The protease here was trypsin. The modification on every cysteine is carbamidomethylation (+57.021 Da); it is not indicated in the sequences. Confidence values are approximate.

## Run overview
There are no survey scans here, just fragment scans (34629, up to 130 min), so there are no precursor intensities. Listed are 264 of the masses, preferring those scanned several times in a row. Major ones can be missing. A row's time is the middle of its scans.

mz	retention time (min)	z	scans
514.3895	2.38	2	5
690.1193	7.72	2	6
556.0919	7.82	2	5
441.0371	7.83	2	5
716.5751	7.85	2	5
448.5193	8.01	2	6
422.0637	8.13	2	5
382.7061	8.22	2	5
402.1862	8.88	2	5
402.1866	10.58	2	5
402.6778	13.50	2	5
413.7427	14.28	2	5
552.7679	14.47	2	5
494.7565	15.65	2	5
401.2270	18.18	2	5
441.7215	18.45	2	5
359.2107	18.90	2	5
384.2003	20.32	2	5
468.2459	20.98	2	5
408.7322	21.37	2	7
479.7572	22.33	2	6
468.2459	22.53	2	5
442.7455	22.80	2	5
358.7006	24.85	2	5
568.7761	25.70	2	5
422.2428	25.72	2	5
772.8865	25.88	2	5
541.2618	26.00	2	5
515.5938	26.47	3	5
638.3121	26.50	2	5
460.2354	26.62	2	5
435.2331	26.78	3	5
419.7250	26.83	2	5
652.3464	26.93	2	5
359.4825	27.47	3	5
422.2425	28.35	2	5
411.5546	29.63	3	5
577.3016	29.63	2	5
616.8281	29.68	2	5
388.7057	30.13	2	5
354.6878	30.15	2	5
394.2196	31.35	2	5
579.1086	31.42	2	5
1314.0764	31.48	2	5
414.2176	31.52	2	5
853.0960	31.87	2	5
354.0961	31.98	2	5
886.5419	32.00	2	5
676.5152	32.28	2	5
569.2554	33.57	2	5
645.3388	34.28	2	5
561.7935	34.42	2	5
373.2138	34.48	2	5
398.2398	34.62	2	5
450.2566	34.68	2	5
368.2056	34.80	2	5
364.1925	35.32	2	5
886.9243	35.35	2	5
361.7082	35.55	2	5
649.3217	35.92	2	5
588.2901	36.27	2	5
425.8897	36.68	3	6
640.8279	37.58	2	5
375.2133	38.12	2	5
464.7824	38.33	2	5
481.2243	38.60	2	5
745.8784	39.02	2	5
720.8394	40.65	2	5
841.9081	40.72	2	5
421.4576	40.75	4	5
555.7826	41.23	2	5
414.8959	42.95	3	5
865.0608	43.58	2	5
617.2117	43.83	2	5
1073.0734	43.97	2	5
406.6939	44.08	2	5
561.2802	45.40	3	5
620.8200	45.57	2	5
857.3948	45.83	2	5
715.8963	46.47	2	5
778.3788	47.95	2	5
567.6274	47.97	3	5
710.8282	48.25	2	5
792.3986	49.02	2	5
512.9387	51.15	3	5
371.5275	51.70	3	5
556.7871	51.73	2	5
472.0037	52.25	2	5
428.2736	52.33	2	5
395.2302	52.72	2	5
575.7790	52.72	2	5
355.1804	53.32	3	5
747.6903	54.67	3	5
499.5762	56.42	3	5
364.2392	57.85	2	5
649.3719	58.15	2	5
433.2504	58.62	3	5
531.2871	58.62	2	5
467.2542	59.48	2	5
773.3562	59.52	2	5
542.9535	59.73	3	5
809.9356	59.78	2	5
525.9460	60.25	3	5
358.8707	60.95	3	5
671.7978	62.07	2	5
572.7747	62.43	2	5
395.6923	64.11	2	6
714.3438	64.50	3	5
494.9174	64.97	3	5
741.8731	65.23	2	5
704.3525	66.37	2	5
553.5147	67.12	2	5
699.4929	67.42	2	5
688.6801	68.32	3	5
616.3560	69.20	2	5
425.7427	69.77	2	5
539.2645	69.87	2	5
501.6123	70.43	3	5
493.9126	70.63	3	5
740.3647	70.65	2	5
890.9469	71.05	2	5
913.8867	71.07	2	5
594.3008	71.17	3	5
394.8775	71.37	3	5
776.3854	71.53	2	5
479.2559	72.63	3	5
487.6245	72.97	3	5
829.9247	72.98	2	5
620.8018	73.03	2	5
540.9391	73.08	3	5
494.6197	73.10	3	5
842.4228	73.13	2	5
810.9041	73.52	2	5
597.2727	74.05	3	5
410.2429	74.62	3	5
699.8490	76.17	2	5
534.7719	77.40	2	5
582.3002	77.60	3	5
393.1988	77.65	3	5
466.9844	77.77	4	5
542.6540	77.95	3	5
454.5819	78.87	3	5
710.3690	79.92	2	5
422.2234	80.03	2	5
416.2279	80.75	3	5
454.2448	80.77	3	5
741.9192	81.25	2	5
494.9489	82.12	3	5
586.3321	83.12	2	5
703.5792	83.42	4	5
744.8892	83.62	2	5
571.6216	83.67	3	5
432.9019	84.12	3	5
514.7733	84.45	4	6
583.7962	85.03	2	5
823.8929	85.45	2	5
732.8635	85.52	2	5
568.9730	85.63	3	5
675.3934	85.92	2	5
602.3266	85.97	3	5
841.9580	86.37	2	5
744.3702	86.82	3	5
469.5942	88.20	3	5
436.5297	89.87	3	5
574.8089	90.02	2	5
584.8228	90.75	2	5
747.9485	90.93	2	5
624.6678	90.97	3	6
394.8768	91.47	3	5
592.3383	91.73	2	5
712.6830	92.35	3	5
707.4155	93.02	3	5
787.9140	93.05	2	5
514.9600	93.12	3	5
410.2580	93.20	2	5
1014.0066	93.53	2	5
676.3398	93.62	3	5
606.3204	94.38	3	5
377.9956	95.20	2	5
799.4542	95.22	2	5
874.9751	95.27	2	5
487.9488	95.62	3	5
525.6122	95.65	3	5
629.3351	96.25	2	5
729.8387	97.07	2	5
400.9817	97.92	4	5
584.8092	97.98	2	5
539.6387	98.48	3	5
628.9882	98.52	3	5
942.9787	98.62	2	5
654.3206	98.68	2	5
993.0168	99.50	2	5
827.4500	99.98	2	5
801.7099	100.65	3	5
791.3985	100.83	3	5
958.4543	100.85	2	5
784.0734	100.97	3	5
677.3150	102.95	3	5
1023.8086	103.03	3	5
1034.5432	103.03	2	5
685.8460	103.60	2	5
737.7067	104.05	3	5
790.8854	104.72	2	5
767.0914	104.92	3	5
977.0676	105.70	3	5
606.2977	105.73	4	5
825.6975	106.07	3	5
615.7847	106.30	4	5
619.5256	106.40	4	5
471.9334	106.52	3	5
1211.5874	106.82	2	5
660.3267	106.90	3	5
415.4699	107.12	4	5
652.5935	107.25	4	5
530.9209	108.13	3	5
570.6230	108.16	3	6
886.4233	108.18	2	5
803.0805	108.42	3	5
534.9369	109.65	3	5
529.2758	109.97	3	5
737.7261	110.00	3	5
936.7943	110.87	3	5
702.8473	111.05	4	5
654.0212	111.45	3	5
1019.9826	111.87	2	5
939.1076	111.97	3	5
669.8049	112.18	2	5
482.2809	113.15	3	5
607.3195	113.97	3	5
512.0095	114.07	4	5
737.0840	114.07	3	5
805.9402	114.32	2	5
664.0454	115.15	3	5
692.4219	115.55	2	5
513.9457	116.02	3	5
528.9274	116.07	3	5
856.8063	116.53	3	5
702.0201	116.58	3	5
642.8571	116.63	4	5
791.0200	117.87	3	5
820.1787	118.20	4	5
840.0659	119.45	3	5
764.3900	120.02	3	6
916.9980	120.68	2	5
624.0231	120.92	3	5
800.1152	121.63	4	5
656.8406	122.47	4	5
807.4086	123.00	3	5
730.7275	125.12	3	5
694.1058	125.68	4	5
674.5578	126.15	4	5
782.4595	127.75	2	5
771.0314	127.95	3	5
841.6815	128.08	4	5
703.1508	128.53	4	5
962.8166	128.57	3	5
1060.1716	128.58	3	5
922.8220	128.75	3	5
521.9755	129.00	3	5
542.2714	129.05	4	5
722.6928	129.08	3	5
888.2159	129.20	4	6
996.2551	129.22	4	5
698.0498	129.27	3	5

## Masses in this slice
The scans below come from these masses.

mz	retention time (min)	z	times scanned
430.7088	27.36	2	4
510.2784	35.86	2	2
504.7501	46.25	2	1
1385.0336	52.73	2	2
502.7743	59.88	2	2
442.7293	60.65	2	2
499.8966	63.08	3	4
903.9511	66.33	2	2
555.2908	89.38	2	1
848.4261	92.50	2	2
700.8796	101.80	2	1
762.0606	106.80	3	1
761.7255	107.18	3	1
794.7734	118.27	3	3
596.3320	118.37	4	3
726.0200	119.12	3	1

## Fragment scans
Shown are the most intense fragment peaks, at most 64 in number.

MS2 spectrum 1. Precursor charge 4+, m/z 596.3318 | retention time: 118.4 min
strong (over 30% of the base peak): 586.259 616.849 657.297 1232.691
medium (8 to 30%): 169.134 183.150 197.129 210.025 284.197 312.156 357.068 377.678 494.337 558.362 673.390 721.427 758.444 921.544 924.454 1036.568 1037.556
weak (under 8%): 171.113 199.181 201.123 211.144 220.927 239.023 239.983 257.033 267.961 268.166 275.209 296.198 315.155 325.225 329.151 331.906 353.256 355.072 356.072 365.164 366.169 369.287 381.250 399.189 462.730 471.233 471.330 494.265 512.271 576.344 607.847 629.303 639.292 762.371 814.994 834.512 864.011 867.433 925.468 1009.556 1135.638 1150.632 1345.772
Fragment ions:
b6 657.297
y11^2 616.849
y11 1232.691
b5 586.259
y9 1036.568
b7^2 377.678
b9 924.454
y6 721.427
int PV-CO 169.134
int PI-CO 183.150
int PVD 312.156
y12^2 673.390
int IGL 284.197
y8 921.544
int PV 197.129
int PIGLI 494.337
y14^2 758.444
y5 558.362
y4 471.330
int PIGL 381.250
y10 1135.638
b9^2 462.730
y11-H2O^2 607.847
int IG 171.113
a6 629.303
b6^2 329.151
y7 834.512
y2 275.209
int PI 211.144
int PIG 268.166
int PVDS 399.189
b8 867.433
b6-H2O 639.292
int PVK 325.225
b4 471.233
b11 1150.632
y15^2 814.994
int PVDSL 512.271
int SL 201.123
y12 1345.772
Potential peptides:
1. NRAEDAPIGLIPVDSLYSPVKK (prob. 99%)

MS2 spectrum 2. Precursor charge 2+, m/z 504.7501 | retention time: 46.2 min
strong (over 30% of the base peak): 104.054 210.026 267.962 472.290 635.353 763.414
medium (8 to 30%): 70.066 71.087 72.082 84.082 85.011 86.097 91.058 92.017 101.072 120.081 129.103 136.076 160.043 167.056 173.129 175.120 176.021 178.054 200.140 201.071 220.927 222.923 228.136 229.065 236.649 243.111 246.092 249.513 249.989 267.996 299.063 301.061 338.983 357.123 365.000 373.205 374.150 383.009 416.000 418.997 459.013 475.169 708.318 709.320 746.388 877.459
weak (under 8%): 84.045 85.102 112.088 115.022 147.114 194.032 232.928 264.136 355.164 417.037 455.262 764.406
Fragment ions:
y4 472.290
immonium M 104.054
y5 635.353
y6 763.414
immonium Q 101.072
immonium L/I 86.097
b2 246.092
immonium Y 136.076
y1 175.120
b3 374.150
y7 877.459
immonium P 70.066
b2-NH3 229.065
int NQ 243.111
y6-NH3 746.388
y4-NH3^2 228.136
y4^2 236.649
b3-NH3 357.123
y6-H2O^2 373.205
immonium Q-NH3 84.045
immonium R-NH3 112.088
y4-NH3 455.262
Potential peptides:
1. MNQYPLSR (prob. 99%)

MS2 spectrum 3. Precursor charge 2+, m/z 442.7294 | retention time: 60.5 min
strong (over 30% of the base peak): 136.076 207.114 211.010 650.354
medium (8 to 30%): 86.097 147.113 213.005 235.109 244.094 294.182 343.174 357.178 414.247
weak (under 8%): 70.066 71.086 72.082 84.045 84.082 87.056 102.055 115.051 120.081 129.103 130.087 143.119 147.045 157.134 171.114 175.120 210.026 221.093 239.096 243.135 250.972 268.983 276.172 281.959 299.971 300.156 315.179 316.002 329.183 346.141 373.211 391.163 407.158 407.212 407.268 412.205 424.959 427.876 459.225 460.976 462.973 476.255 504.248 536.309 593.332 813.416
Fragment ions:
immonium Y 136.076
a2 207.114
y6 650.354
y2 294.182
int GGE 244.094
y1 147.113
immonium L/I 86.097
b2 235.109
int GGEI 357.178
y1-H2O 129.103
y3 407.268
y7 813.416
y5 593.332
immonium K-NH3 84.082
y2-H2O 276.172
immonium F 120.081
y1-NH3 130.087
y7^2 407.212
int GG 115.051
immonium E 102.055
int YG 221.093
int GEI 300.156
int YGGE 407.158
y4 536.309
int EI 243.135
int GG-CO 87.056
immonium E-H2O 84.045
Potential peptides:
1. AYGGEIFK (prob. 99%)

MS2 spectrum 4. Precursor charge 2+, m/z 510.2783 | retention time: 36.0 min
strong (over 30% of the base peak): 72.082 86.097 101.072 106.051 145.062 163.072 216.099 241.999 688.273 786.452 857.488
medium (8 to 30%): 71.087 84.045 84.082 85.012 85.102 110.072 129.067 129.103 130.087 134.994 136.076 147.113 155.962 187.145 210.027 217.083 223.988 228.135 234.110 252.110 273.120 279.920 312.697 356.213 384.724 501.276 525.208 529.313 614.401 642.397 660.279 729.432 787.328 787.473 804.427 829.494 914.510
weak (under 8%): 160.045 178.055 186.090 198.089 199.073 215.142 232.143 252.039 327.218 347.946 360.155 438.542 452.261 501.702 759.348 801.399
Fragment ions:
immonium V 72.082
b8 786.452
y2-H2O 145.062
y2 163.072
y3-H2O 216.099
immonium L/I 86.097
y1 106.051
b9 857.488
int GA-CO 101.072
a9 829.494
b7-H2O^2 356.213
b5 529.313
int TL-CO 187.145
b8-H2O^2 384.724
b6 642.397
b7 729.432
y3 234.110
prec-H2O^2 501.276
y4-H2O 273.120
int GA 129.067
a6 614.401
b6-H2O^2 312.697
b10 914.510
b3 327.218
y5-H2O 360.155
int GAG 186.090
int TL 215.142
Potential peptides:
1. RAVTTLSGAGS (prob. 99%)

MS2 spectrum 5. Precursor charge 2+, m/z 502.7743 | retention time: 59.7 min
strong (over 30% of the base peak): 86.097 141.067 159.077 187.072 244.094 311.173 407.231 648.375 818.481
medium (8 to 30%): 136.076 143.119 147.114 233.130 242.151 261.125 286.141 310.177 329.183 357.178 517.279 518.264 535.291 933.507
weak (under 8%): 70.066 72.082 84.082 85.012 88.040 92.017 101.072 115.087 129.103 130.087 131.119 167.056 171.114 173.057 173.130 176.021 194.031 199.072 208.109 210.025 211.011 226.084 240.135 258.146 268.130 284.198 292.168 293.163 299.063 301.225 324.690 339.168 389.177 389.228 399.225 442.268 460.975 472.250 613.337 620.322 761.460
Fragment ions:
y3 407.231
immonium L/I 86.097
b2 187.072
y5 648.375
b3 244.094
a2 159.077
y7 818.481
y4-NH3 518.264
y1 147.114
a4 329.183
y4-H2O 517.279
int GL-CO 143.119
int IQ 242.151
int PY 261.125
y2 310.177
b4 357.178
y4 535.291
immonium Y 136.076
int DGL 286.141
y8 933.507
int PY-CO 233.130
y1-H2O 129.103
b4-H2O 339.168
y1-NH3 130.087
immonium P 70.066
int GLI 284.198
y6 761.460
immonium K-NH3 84.082
int GL 171.114
immonium Q 101.072
int DGLI 399.225
immonium D 88.040
b3-H2O 226.084
y2-H2O 292.168
y5^2 324.690
int DG 173.057
Potential peptides:
1. ADGLIQPYK (prob. 99%)

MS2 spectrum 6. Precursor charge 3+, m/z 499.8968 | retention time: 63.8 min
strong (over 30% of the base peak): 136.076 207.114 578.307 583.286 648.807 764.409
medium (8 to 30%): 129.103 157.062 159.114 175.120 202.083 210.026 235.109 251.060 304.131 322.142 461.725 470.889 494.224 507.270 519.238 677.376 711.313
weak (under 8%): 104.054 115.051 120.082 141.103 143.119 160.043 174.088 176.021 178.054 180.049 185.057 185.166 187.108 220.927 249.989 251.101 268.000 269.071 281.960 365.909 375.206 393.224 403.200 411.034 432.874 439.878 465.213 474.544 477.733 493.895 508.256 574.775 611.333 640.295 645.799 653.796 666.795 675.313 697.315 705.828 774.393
Fragment ions:
y10^2 648.807
y9^2 583.286
b2 202.083
y8^2 519.238
y1 175.120
y7^2 461.725
prec-NH3^3 494.224
y11^3 470.889
y4 508.256
immonium M 104.054
y10^3 432.874
y11^2 705.828
y11-NH3^2 697.315
b2-NH3 185.057
y10-NH3^2 640.295
y9-NH3^2 574.775
immonium F 120.082
a2 174.088
prec-H2O^3 493.895
Potential peptides:
1. SNMKDREEGFER (prob. 99%)

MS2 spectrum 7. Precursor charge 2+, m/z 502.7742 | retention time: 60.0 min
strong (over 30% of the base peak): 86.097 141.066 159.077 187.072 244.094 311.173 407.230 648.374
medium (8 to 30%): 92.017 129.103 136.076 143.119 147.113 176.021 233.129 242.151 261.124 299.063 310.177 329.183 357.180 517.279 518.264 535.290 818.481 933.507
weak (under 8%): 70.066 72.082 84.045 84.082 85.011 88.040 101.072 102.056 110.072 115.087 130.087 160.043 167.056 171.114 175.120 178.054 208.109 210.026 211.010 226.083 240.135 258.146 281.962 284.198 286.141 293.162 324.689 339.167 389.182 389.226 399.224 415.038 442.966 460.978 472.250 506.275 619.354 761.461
Same precursor as scan 5 and at about the same time. The peaks in common include that scan's y2, y3, y4, y5, y5^2, y6, y7 and y8.
Fragment ions:
y3 407.230
immonium L/I 86.097
b2 187.072
y5 648.374
b3 244.094
a2 159.077
y7 818.481
y4-NH3 518.264
y1 147.113
a4 329.183
y4-H2O 517.279
y4 535.290
int GL-CO 143.119
y2 310.177
immonium Y 136.076
int PY 261.124
int IQ 242.151
y1-H2O 129.103
y8 933.507
b4 357.180
int PY-CO 233.129
int DGL 286.141
b4-H2O 339.167
immonium P 70.066
y1-NH3 130.087
immonium K-NH3 84.082
int GLI 284.198
y6 761.461
int GL 171.114
immonium Q 101.072
int DGLI 399.224
immonium Q-NH3 84.045
y5^2 324.689
b3-H2O 226.083
int QPY 389.182
immonium D 88.040
Potential peptides:
1. ADGLIQPYK (prob. 99%)

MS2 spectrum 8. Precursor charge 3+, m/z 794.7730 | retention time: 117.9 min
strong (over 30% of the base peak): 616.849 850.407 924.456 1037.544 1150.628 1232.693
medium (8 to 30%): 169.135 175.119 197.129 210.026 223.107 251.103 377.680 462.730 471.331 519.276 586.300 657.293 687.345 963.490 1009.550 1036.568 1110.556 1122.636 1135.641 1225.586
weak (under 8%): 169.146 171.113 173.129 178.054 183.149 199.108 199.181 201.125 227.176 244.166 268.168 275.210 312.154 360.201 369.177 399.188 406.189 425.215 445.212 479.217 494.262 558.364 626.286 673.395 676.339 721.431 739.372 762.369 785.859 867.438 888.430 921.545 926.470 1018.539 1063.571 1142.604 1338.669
Same neutral mass as scan 1, in a different charge state. Shared peaks include that scan's y5, y6, y8, y9, y10, y11, y11^2 and y12^2.
Fragment ions:
y11 1232.693
b10 1037.544
b9 924.456
b11 1150.628
b8-NH3 850.407
y11^2 616.849
b9^2 462.730
b6 657.293
y9 1036.568
a11 1122.636
int PV-CO 169.135
y4 471.331
b10^2 519.276
b7^2 377.680
int PV 197.129
y10 1135.641
a10 1009.550
y8 921.545
y6 721.431
b8 867.438
y5 558.364
int LI 227.176
y12^2 673.395
int IG 171.113
int PVDS 399.188
int LI-CO 199.181
y2 275.210
b8-H2O^2 425.215
int PIG 268.168
int SL 201.125
int SL-CO 173.129
Potential peptides:
1. NRAEDAPIGLIPVDSLYSPVKK (prob. 99%)
Probable second peptide in the scan: SYLDFIYTPEGQR, 2+, precursor 794.89. Ions: y1 175.119, b2 251.103, y3 360.201, b4 479.217, y5 586.300, b5 626.286, y6 687.345, b6 739.372, y8 963.490, y10 1225.586, y11 1338.669

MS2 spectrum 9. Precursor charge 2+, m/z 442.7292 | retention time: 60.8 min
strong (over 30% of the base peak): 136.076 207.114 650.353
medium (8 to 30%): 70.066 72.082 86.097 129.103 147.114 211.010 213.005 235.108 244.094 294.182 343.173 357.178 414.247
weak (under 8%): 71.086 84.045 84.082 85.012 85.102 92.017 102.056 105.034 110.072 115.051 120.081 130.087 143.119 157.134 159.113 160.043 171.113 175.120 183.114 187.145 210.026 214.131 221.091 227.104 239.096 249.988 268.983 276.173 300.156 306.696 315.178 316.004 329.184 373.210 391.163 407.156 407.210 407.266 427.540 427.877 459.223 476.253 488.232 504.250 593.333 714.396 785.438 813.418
The same precursor as scan 3 and at about the same time. Recurring here: scan 3's b2, y1, y2, y3, y5, y6, y7 and y7^2.
Fragment ions:
immonium Y 136.076
a2 207.114
y6 650.353
y2 294.182
immonium L/I 86.097
int GGE 244.094
y1 147.114
b2 235.108
y1-H2O 129.103
int GGEI 357.178
immonium K-NH3 84.082
y3 407.266
y7 813.418
y1-NH3 130.087
y5 593.333
immonium F 120.081
int GG 115.051
immonium E 102.056
immonium E-H2O 84.045
y2-H2O 276.173
y7^2 407.210
int YG 221.091
int GEI 300.156
int YGGE 407.156
Potential peptides:
1. AYGGEIFK (prob. 99%)

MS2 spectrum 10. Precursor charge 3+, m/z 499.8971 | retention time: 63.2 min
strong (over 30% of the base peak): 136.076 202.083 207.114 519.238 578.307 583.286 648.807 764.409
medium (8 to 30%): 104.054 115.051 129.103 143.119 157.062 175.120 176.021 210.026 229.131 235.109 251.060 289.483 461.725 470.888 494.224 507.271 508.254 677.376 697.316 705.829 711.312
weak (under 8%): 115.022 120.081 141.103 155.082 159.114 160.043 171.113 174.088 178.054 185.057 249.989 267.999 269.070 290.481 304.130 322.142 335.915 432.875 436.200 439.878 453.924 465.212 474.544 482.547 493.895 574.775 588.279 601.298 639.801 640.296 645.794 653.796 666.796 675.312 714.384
Same precursor as scan 6. The peaks in common include that scan's y4, y7^2, y8^2, y9^2, y10^2, y10^3, y11^2 and y11^3.
Fragment ions:
y10^2 648.807
y9^2 583.286
y8^2 519.238
b2 202.083
prec-NH3^3 494.224
y7^2 461.725
y1 175.120
y11^3 470.888
y4 508.254
y11-NH3^2 697.316
y11^2 705.829
immonium M 104.054
b2-NH3 185.057
y10^3 432.875
y10-NH3^2 640.296
y9-NH3^2 574.775
a2 174.088
prec-H2O^3 493.895
immonium F 120.081
y10-H2O^2 639.801
Potential peptides:
1. SNMKDREEGFER (prob. 99%)

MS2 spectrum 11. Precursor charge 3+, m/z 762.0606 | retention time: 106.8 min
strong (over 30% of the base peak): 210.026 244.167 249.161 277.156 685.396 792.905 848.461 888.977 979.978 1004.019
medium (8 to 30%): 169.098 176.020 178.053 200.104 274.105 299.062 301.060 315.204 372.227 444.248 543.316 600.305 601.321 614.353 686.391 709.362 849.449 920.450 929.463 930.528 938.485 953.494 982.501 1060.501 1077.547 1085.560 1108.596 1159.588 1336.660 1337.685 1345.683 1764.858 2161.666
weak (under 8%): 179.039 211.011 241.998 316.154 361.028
Fragment ions:
y19^2 1004.019
a2 249.161
y2 244.167
y7 685.396
y8 848.461
y17^2 888.977
b2 277.156
y18^2 953.494
y20^2 1085.560
y4 444.248
y3 315.204
y5 543.316
int PA 169.098
b12 1336.660
y6 614.353
b8 982.501
b13-H2O^2 709.362
Potential peptides:
1. LYTEGYRVPAGEVYAAVEAPK selected as M+1 (prob. 99%)

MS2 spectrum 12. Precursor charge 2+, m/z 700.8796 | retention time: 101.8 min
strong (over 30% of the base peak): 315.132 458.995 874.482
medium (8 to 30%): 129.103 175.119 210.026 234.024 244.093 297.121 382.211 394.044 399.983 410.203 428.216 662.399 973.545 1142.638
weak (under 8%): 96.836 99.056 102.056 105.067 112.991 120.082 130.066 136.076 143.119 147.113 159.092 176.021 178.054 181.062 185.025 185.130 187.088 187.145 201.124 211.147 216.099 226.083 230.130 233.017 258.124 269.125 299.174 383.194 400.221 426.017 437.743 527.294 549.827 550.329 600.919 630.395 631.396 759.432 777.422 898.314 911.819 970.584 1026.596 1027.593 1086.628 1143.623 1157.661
Fragment ions:
y7 874.482
b3 315.132
y8 973.545
b3-H2O 297.121
y5 662.399
b4 428.216
b2 244.093
y1 175.119
b4-H2O 410.203
y9 1086.628
a2 216.099
a4 400.221
b2-H2O 226.083
int AL 185.130
y10 1157.661
y6 777.422
y7^2 437.743
int NAL 299.174
a1 102.056
immonium F 120.082
Potential peptides:
1. ENALVPDQVIFR (prob. 99%)

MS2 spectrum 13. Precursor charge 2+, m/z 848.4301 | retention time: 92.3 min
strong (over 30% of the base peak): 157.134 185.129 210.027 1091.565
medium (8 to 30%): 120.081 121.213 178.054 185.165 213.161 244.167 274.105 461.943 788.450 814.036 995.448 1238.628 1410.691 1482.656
Fragment ions:
a2 157.134
b2 185.129
y11 1091.565
y2 244.167
y12 1238.628
y14 1410.691
y8 788.450
int TGD 274.105
b10 995.448
immonium F 120.081
Potential peptides:
1. AITGDFSSESGSISLPK (prob. 90%)

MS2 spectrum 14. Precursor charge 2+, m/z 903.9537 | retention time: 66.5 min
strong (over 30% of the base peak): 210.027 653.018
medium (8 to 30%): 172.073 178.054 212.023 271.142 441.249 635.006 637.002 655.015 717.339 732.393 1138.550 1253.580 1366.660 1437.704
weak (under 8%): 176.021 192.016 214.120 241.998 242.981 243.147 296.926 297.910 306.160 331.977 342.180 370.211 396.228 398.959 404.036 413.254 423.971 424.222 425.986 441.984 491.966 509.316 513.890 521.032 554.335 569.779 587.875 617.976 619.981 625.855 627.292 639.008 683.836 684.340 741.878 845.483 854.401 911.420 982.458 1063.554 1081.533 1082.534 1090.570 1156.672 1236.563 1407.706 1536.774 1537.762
Fragment ions:
y12 1253.580
b3 271.142
y6 717.339
y14 1437.704
y11 1138.550
y13 1366.660
b5 441.249
b2 172.073
y9 982.458
y8 911.420
b5-NH3 424.222
b4 370.211
a3 243.147
y12^2 627.292
y2 306.160
b6 554.335
y11^2 569.779
y10 13C 1082.534
b12 1090.570
a5 413.254
y13^2 13C 684.340
y10 1081.533
y13^2 683.836
y7 854.401
y12-NH3 1236.563
y15 1536.774
Potential peptides:
1. GNVVAIN(+0.98)GVAGHPANEMR (prob. 99%)

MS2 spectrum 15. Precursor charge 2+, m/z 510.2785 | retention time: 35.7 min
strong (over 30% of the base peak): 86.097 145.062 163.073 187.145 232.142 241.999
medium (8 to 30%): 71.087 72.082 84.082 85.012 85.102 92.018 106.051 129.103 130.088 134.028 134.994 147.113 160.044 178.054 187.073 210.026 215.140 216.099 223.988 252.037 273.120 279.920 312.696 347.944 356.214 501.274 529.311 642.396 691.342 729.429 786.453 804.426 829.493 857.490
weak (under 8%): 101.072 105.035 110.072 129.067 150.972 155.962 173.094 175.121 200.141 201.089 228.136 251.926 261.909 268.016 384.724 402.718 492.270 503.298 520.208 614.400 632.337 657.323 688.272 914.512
Same precursor as scan 4 and at about the same time. The peaks in common include scan 4's b5, b6, b7, b8, b9, b10, y1 and y2.
Fragment ions:
immonium L/I 86.097
y2 163.073
y2-H2O 145.062
b8 786.453
b9 857.490
y1 106.051
b7-H2O^2 356.214
immonium V 72.082
y3-H2O 216.099
prec-H2O^2 501.274
y4-H2O 273.120
b6 642.396
b6-H2O^2 312.696
b7 729.429
b5 529.311
a9 829.493
b8-H2O^2 384.724
a6 614.400
b10 914.512
Potential peptides:
1. RAVTTLSGAGS (prob. 99%)

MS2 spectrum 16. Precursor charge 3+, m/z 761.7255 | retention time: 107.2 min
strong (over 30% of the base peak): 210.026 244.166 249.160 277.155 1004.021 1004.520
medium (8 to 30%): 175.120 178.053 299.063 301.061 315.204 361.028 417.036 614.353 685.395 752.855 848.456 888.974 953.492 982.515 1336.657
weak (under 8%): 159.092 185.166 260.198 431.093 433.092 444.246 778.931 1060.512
Fragment ions:
y19^2 13C 1004.520
a2 249.160
y19^2 1004.021
y2 244.166
b2 277.155
y7 685.395
y18^2 953.492
y17^2 888.974
y8 848.456
b12 1336.657
y6 614.353
y3 315.204
b8 982.515
b20-NH3^2 1060.512
y15^2 778.931
y4 444.246
Potential peptides:
1. LYTEGYRVPAGEVYAAVEAPK (prob. 99%)

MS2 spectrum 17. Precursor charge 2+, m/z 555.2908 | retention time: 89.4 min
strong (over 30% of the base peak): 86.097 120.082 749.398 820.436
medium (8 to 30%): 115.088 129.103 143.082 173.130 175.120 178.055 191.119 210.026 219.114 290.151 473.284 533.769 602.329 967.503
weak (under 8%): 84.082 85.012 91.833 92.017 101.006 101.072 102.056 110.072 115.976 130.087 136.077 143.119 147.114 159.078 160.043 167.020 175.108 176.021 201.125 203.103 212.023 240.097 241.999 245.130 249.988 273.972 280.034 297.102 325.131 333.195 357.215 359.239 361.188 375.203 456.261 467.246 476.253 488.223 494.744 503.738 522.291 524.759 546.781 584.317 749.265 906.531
Fragment ions:
immonium F 120.082
y6 749.398
y7 820.436
immonium L/I 86.097
b3 290.151
int AF-CO 191.119
y1 175.120
y5 602.329
int AF 219.114
b2 143.082
y8 967.503
a2 115.088
y4 473.284
y6^2 375.203
prec-NH3^2 546.781
b4 361.188
y3 359.239
y5-H2O 584.317
a4 333.195
y4-NH3 456.261
immonium E 102.056
Potential peptides:
1. AAFAFENALR (prob. 99%)

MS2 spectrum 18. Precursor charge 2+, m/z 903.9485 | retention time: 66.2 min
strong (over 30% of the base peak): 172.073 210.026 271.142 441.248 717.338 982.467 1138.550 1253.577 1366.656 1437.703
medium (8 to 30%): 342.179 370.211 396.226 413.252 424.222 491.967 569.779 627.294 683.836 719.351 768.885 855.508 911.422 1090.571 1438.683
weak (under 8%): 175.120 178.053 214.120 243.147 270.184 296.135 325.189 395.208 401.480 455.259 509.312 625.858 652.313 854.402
Same precursor as scan 14 and at about the same time. Recurring here: that scan's y9, y11, y11^2, y12, y12^2, y13, y13^2 and y14.
Fragment ions:
y12 1253.577
b3 271.142
y6 717.338
y11 1138.550
y13 1366.656
y9 982.467
y14 1437.703
b5 441.248
b2 172.073
b5-NH3 424.222
y8 911.422
b4 370.211
y12^2 627.294
y13^2 683.836
y14^2 719.351
a5 413.252
y11^2 569.779
b12 1090.571
y15^2 768.885
y7 854.402
y1 175.120
int NV 214.120
a3 243.147
int VVA 270.184
Potential peptides:
1. GNVVAIN(+0.98)GVAGHPANEMR (prob. 99%)

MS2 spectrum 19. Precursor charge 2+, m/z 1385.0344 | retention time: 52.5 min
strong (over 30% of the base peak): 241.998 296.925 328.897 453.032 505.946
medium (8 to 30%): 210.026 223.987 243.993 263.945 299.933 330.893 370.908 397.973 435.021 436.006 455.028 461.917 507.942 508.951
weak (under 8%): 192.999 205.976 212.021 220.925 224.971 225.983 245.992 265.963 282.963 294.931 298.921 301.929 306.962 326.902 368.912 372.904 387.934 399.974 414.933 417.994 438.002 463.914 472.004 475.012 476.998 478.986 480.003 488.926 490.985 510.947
Fragment ions: none
Potential peptides: unassigned

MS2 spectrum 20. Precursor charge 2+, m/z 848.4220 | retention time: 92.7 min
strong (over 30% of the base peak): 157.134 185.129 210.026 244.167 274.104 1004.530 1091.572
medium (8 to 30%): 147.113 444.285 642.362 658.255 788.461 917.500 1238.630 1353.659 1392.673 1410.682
The same precursor as scan 13 and at about the same time. The peaks in common include scan 13's b2, y2, y8, y11, y12 and y14.
Fragment ions:
y11 1091.572
a2 157.134
b2 185.129
y10 1004.530
y2 244.167
int TGD 274.104
y4 444.285
y9 917.500
y8 788.461
y13 1353.659
y12 1238.630
y14 1410.682
y14-H2O 1392.673
y1 147.113
Potential peptides:
1. AITGDFSSESGSISLPK (prob. 99%)

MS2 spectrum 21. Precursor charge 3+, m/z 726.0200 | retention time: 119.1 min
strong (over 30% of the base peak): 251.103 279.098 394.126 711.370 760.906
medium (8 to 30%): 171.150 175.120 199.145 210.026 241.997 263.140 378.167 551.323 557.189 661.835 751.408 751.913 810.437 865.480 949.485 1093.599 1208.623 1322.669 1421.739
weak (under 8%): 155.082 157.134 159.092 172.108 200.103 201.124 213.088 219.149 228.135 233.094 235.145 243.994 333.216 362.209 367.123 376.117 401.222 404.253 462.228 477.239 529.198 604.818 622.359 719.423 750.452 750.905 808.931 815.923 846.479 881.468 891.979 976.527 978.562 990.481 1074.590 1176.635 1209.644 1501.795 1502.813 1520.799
Fragment ions:
a2 251.103
b3 394.126
b2 279.098
y14^2 760.906
y13^2 711.370
y12^2 661.835
y12 1322.669
int DYV 378.167
int VV-CO 171.150
y15^2 810.437
int VV 199.145
y13 1421.739
y8 865.480
y11 1208.623
b4 557.189
y17^2 949.485
y5 551.323
int YV 263.140
y10 1093.599
int YV-CO 235.145
int DYVV 477.239
a4 529.198
y7 750.452
y6 622.359
y9 978.562
y16^2 891.979
y3 333.216
y14 1520.799
b3-H2O 376.117
y4 404.253
y14-H2O 1502.813
y11^2 604.818
int YVV 362.209
Potential peptides:
1. DYDYVVVNDDLDKAFASVK (prob. 99%)

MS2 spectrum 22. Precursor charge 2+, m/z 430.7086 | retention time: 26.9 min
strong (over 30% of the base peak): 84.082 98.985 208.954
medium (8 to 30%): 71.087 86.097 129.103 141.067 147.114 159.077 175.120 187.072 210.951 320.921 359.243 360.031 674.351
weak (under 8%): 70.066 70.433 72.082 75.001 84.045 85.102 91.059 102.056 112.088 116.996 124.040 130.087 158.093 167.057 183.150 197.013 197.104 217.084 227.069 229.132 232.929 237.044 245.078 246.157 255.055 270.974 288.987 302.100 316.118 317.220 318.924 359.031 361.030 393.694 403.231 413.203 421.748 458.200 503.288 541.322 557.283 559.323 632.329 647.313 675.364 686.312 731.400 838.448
Fragment ions:
a2 159.077
y6 674.351
b2 187.072
y1 175.120
immonium L/I 86.097
y3 359.243
y2 246.157
y5 559.323
immonium E 102.056
y1-NH3 158.093
b3 302.100
immonium R-NH3 112.088
int DEA 316.118
y2-NH3 229.132
immonium E-H2O 84.045
Potential peptides:
1. GEDEALAR (prob. 80%)
Probable second peptide in the scan: KVEADGLK, 2+, precursor 430.25. Ions: y1 147.114, y3 317.220, y5 503.288, y6 632.329, y7 731.400

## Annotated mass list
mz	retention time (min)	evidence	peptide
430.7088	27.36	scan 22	GEDEALAR (uncertain)
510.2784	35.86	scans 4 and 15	RAVTTLSGAGS
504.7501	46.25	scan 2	MNQYPLSR
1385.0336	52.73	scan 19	no label
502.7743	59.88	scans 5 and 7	ADGLIQPYK
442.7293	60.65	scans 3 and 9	AYGGEIFK
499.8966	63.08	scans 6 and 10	SNMKDREEGFER
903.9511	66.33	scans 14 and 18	GNVVAIN(+0.98)GVAGHPANEMR
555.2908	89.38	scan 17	AAFAFENALR
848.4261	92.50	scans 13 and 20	AITGDFSSESGSISLPK
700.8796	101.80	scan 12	ENALVPDQVIFR
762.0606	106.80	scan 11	LYTEGYRVPAGEVYAAVEAPK selected as M+1
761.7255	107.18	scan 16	LYTEGYRVPAGEVYAAVEAPK
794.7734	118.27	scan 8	NRAEDAPIGLIPVDSLYSPVKK
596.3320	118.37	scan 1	NRAEDAPIGLIPVDSLYSPVKK
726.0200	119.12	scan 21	DYDYVVVNDDLDKAFASVK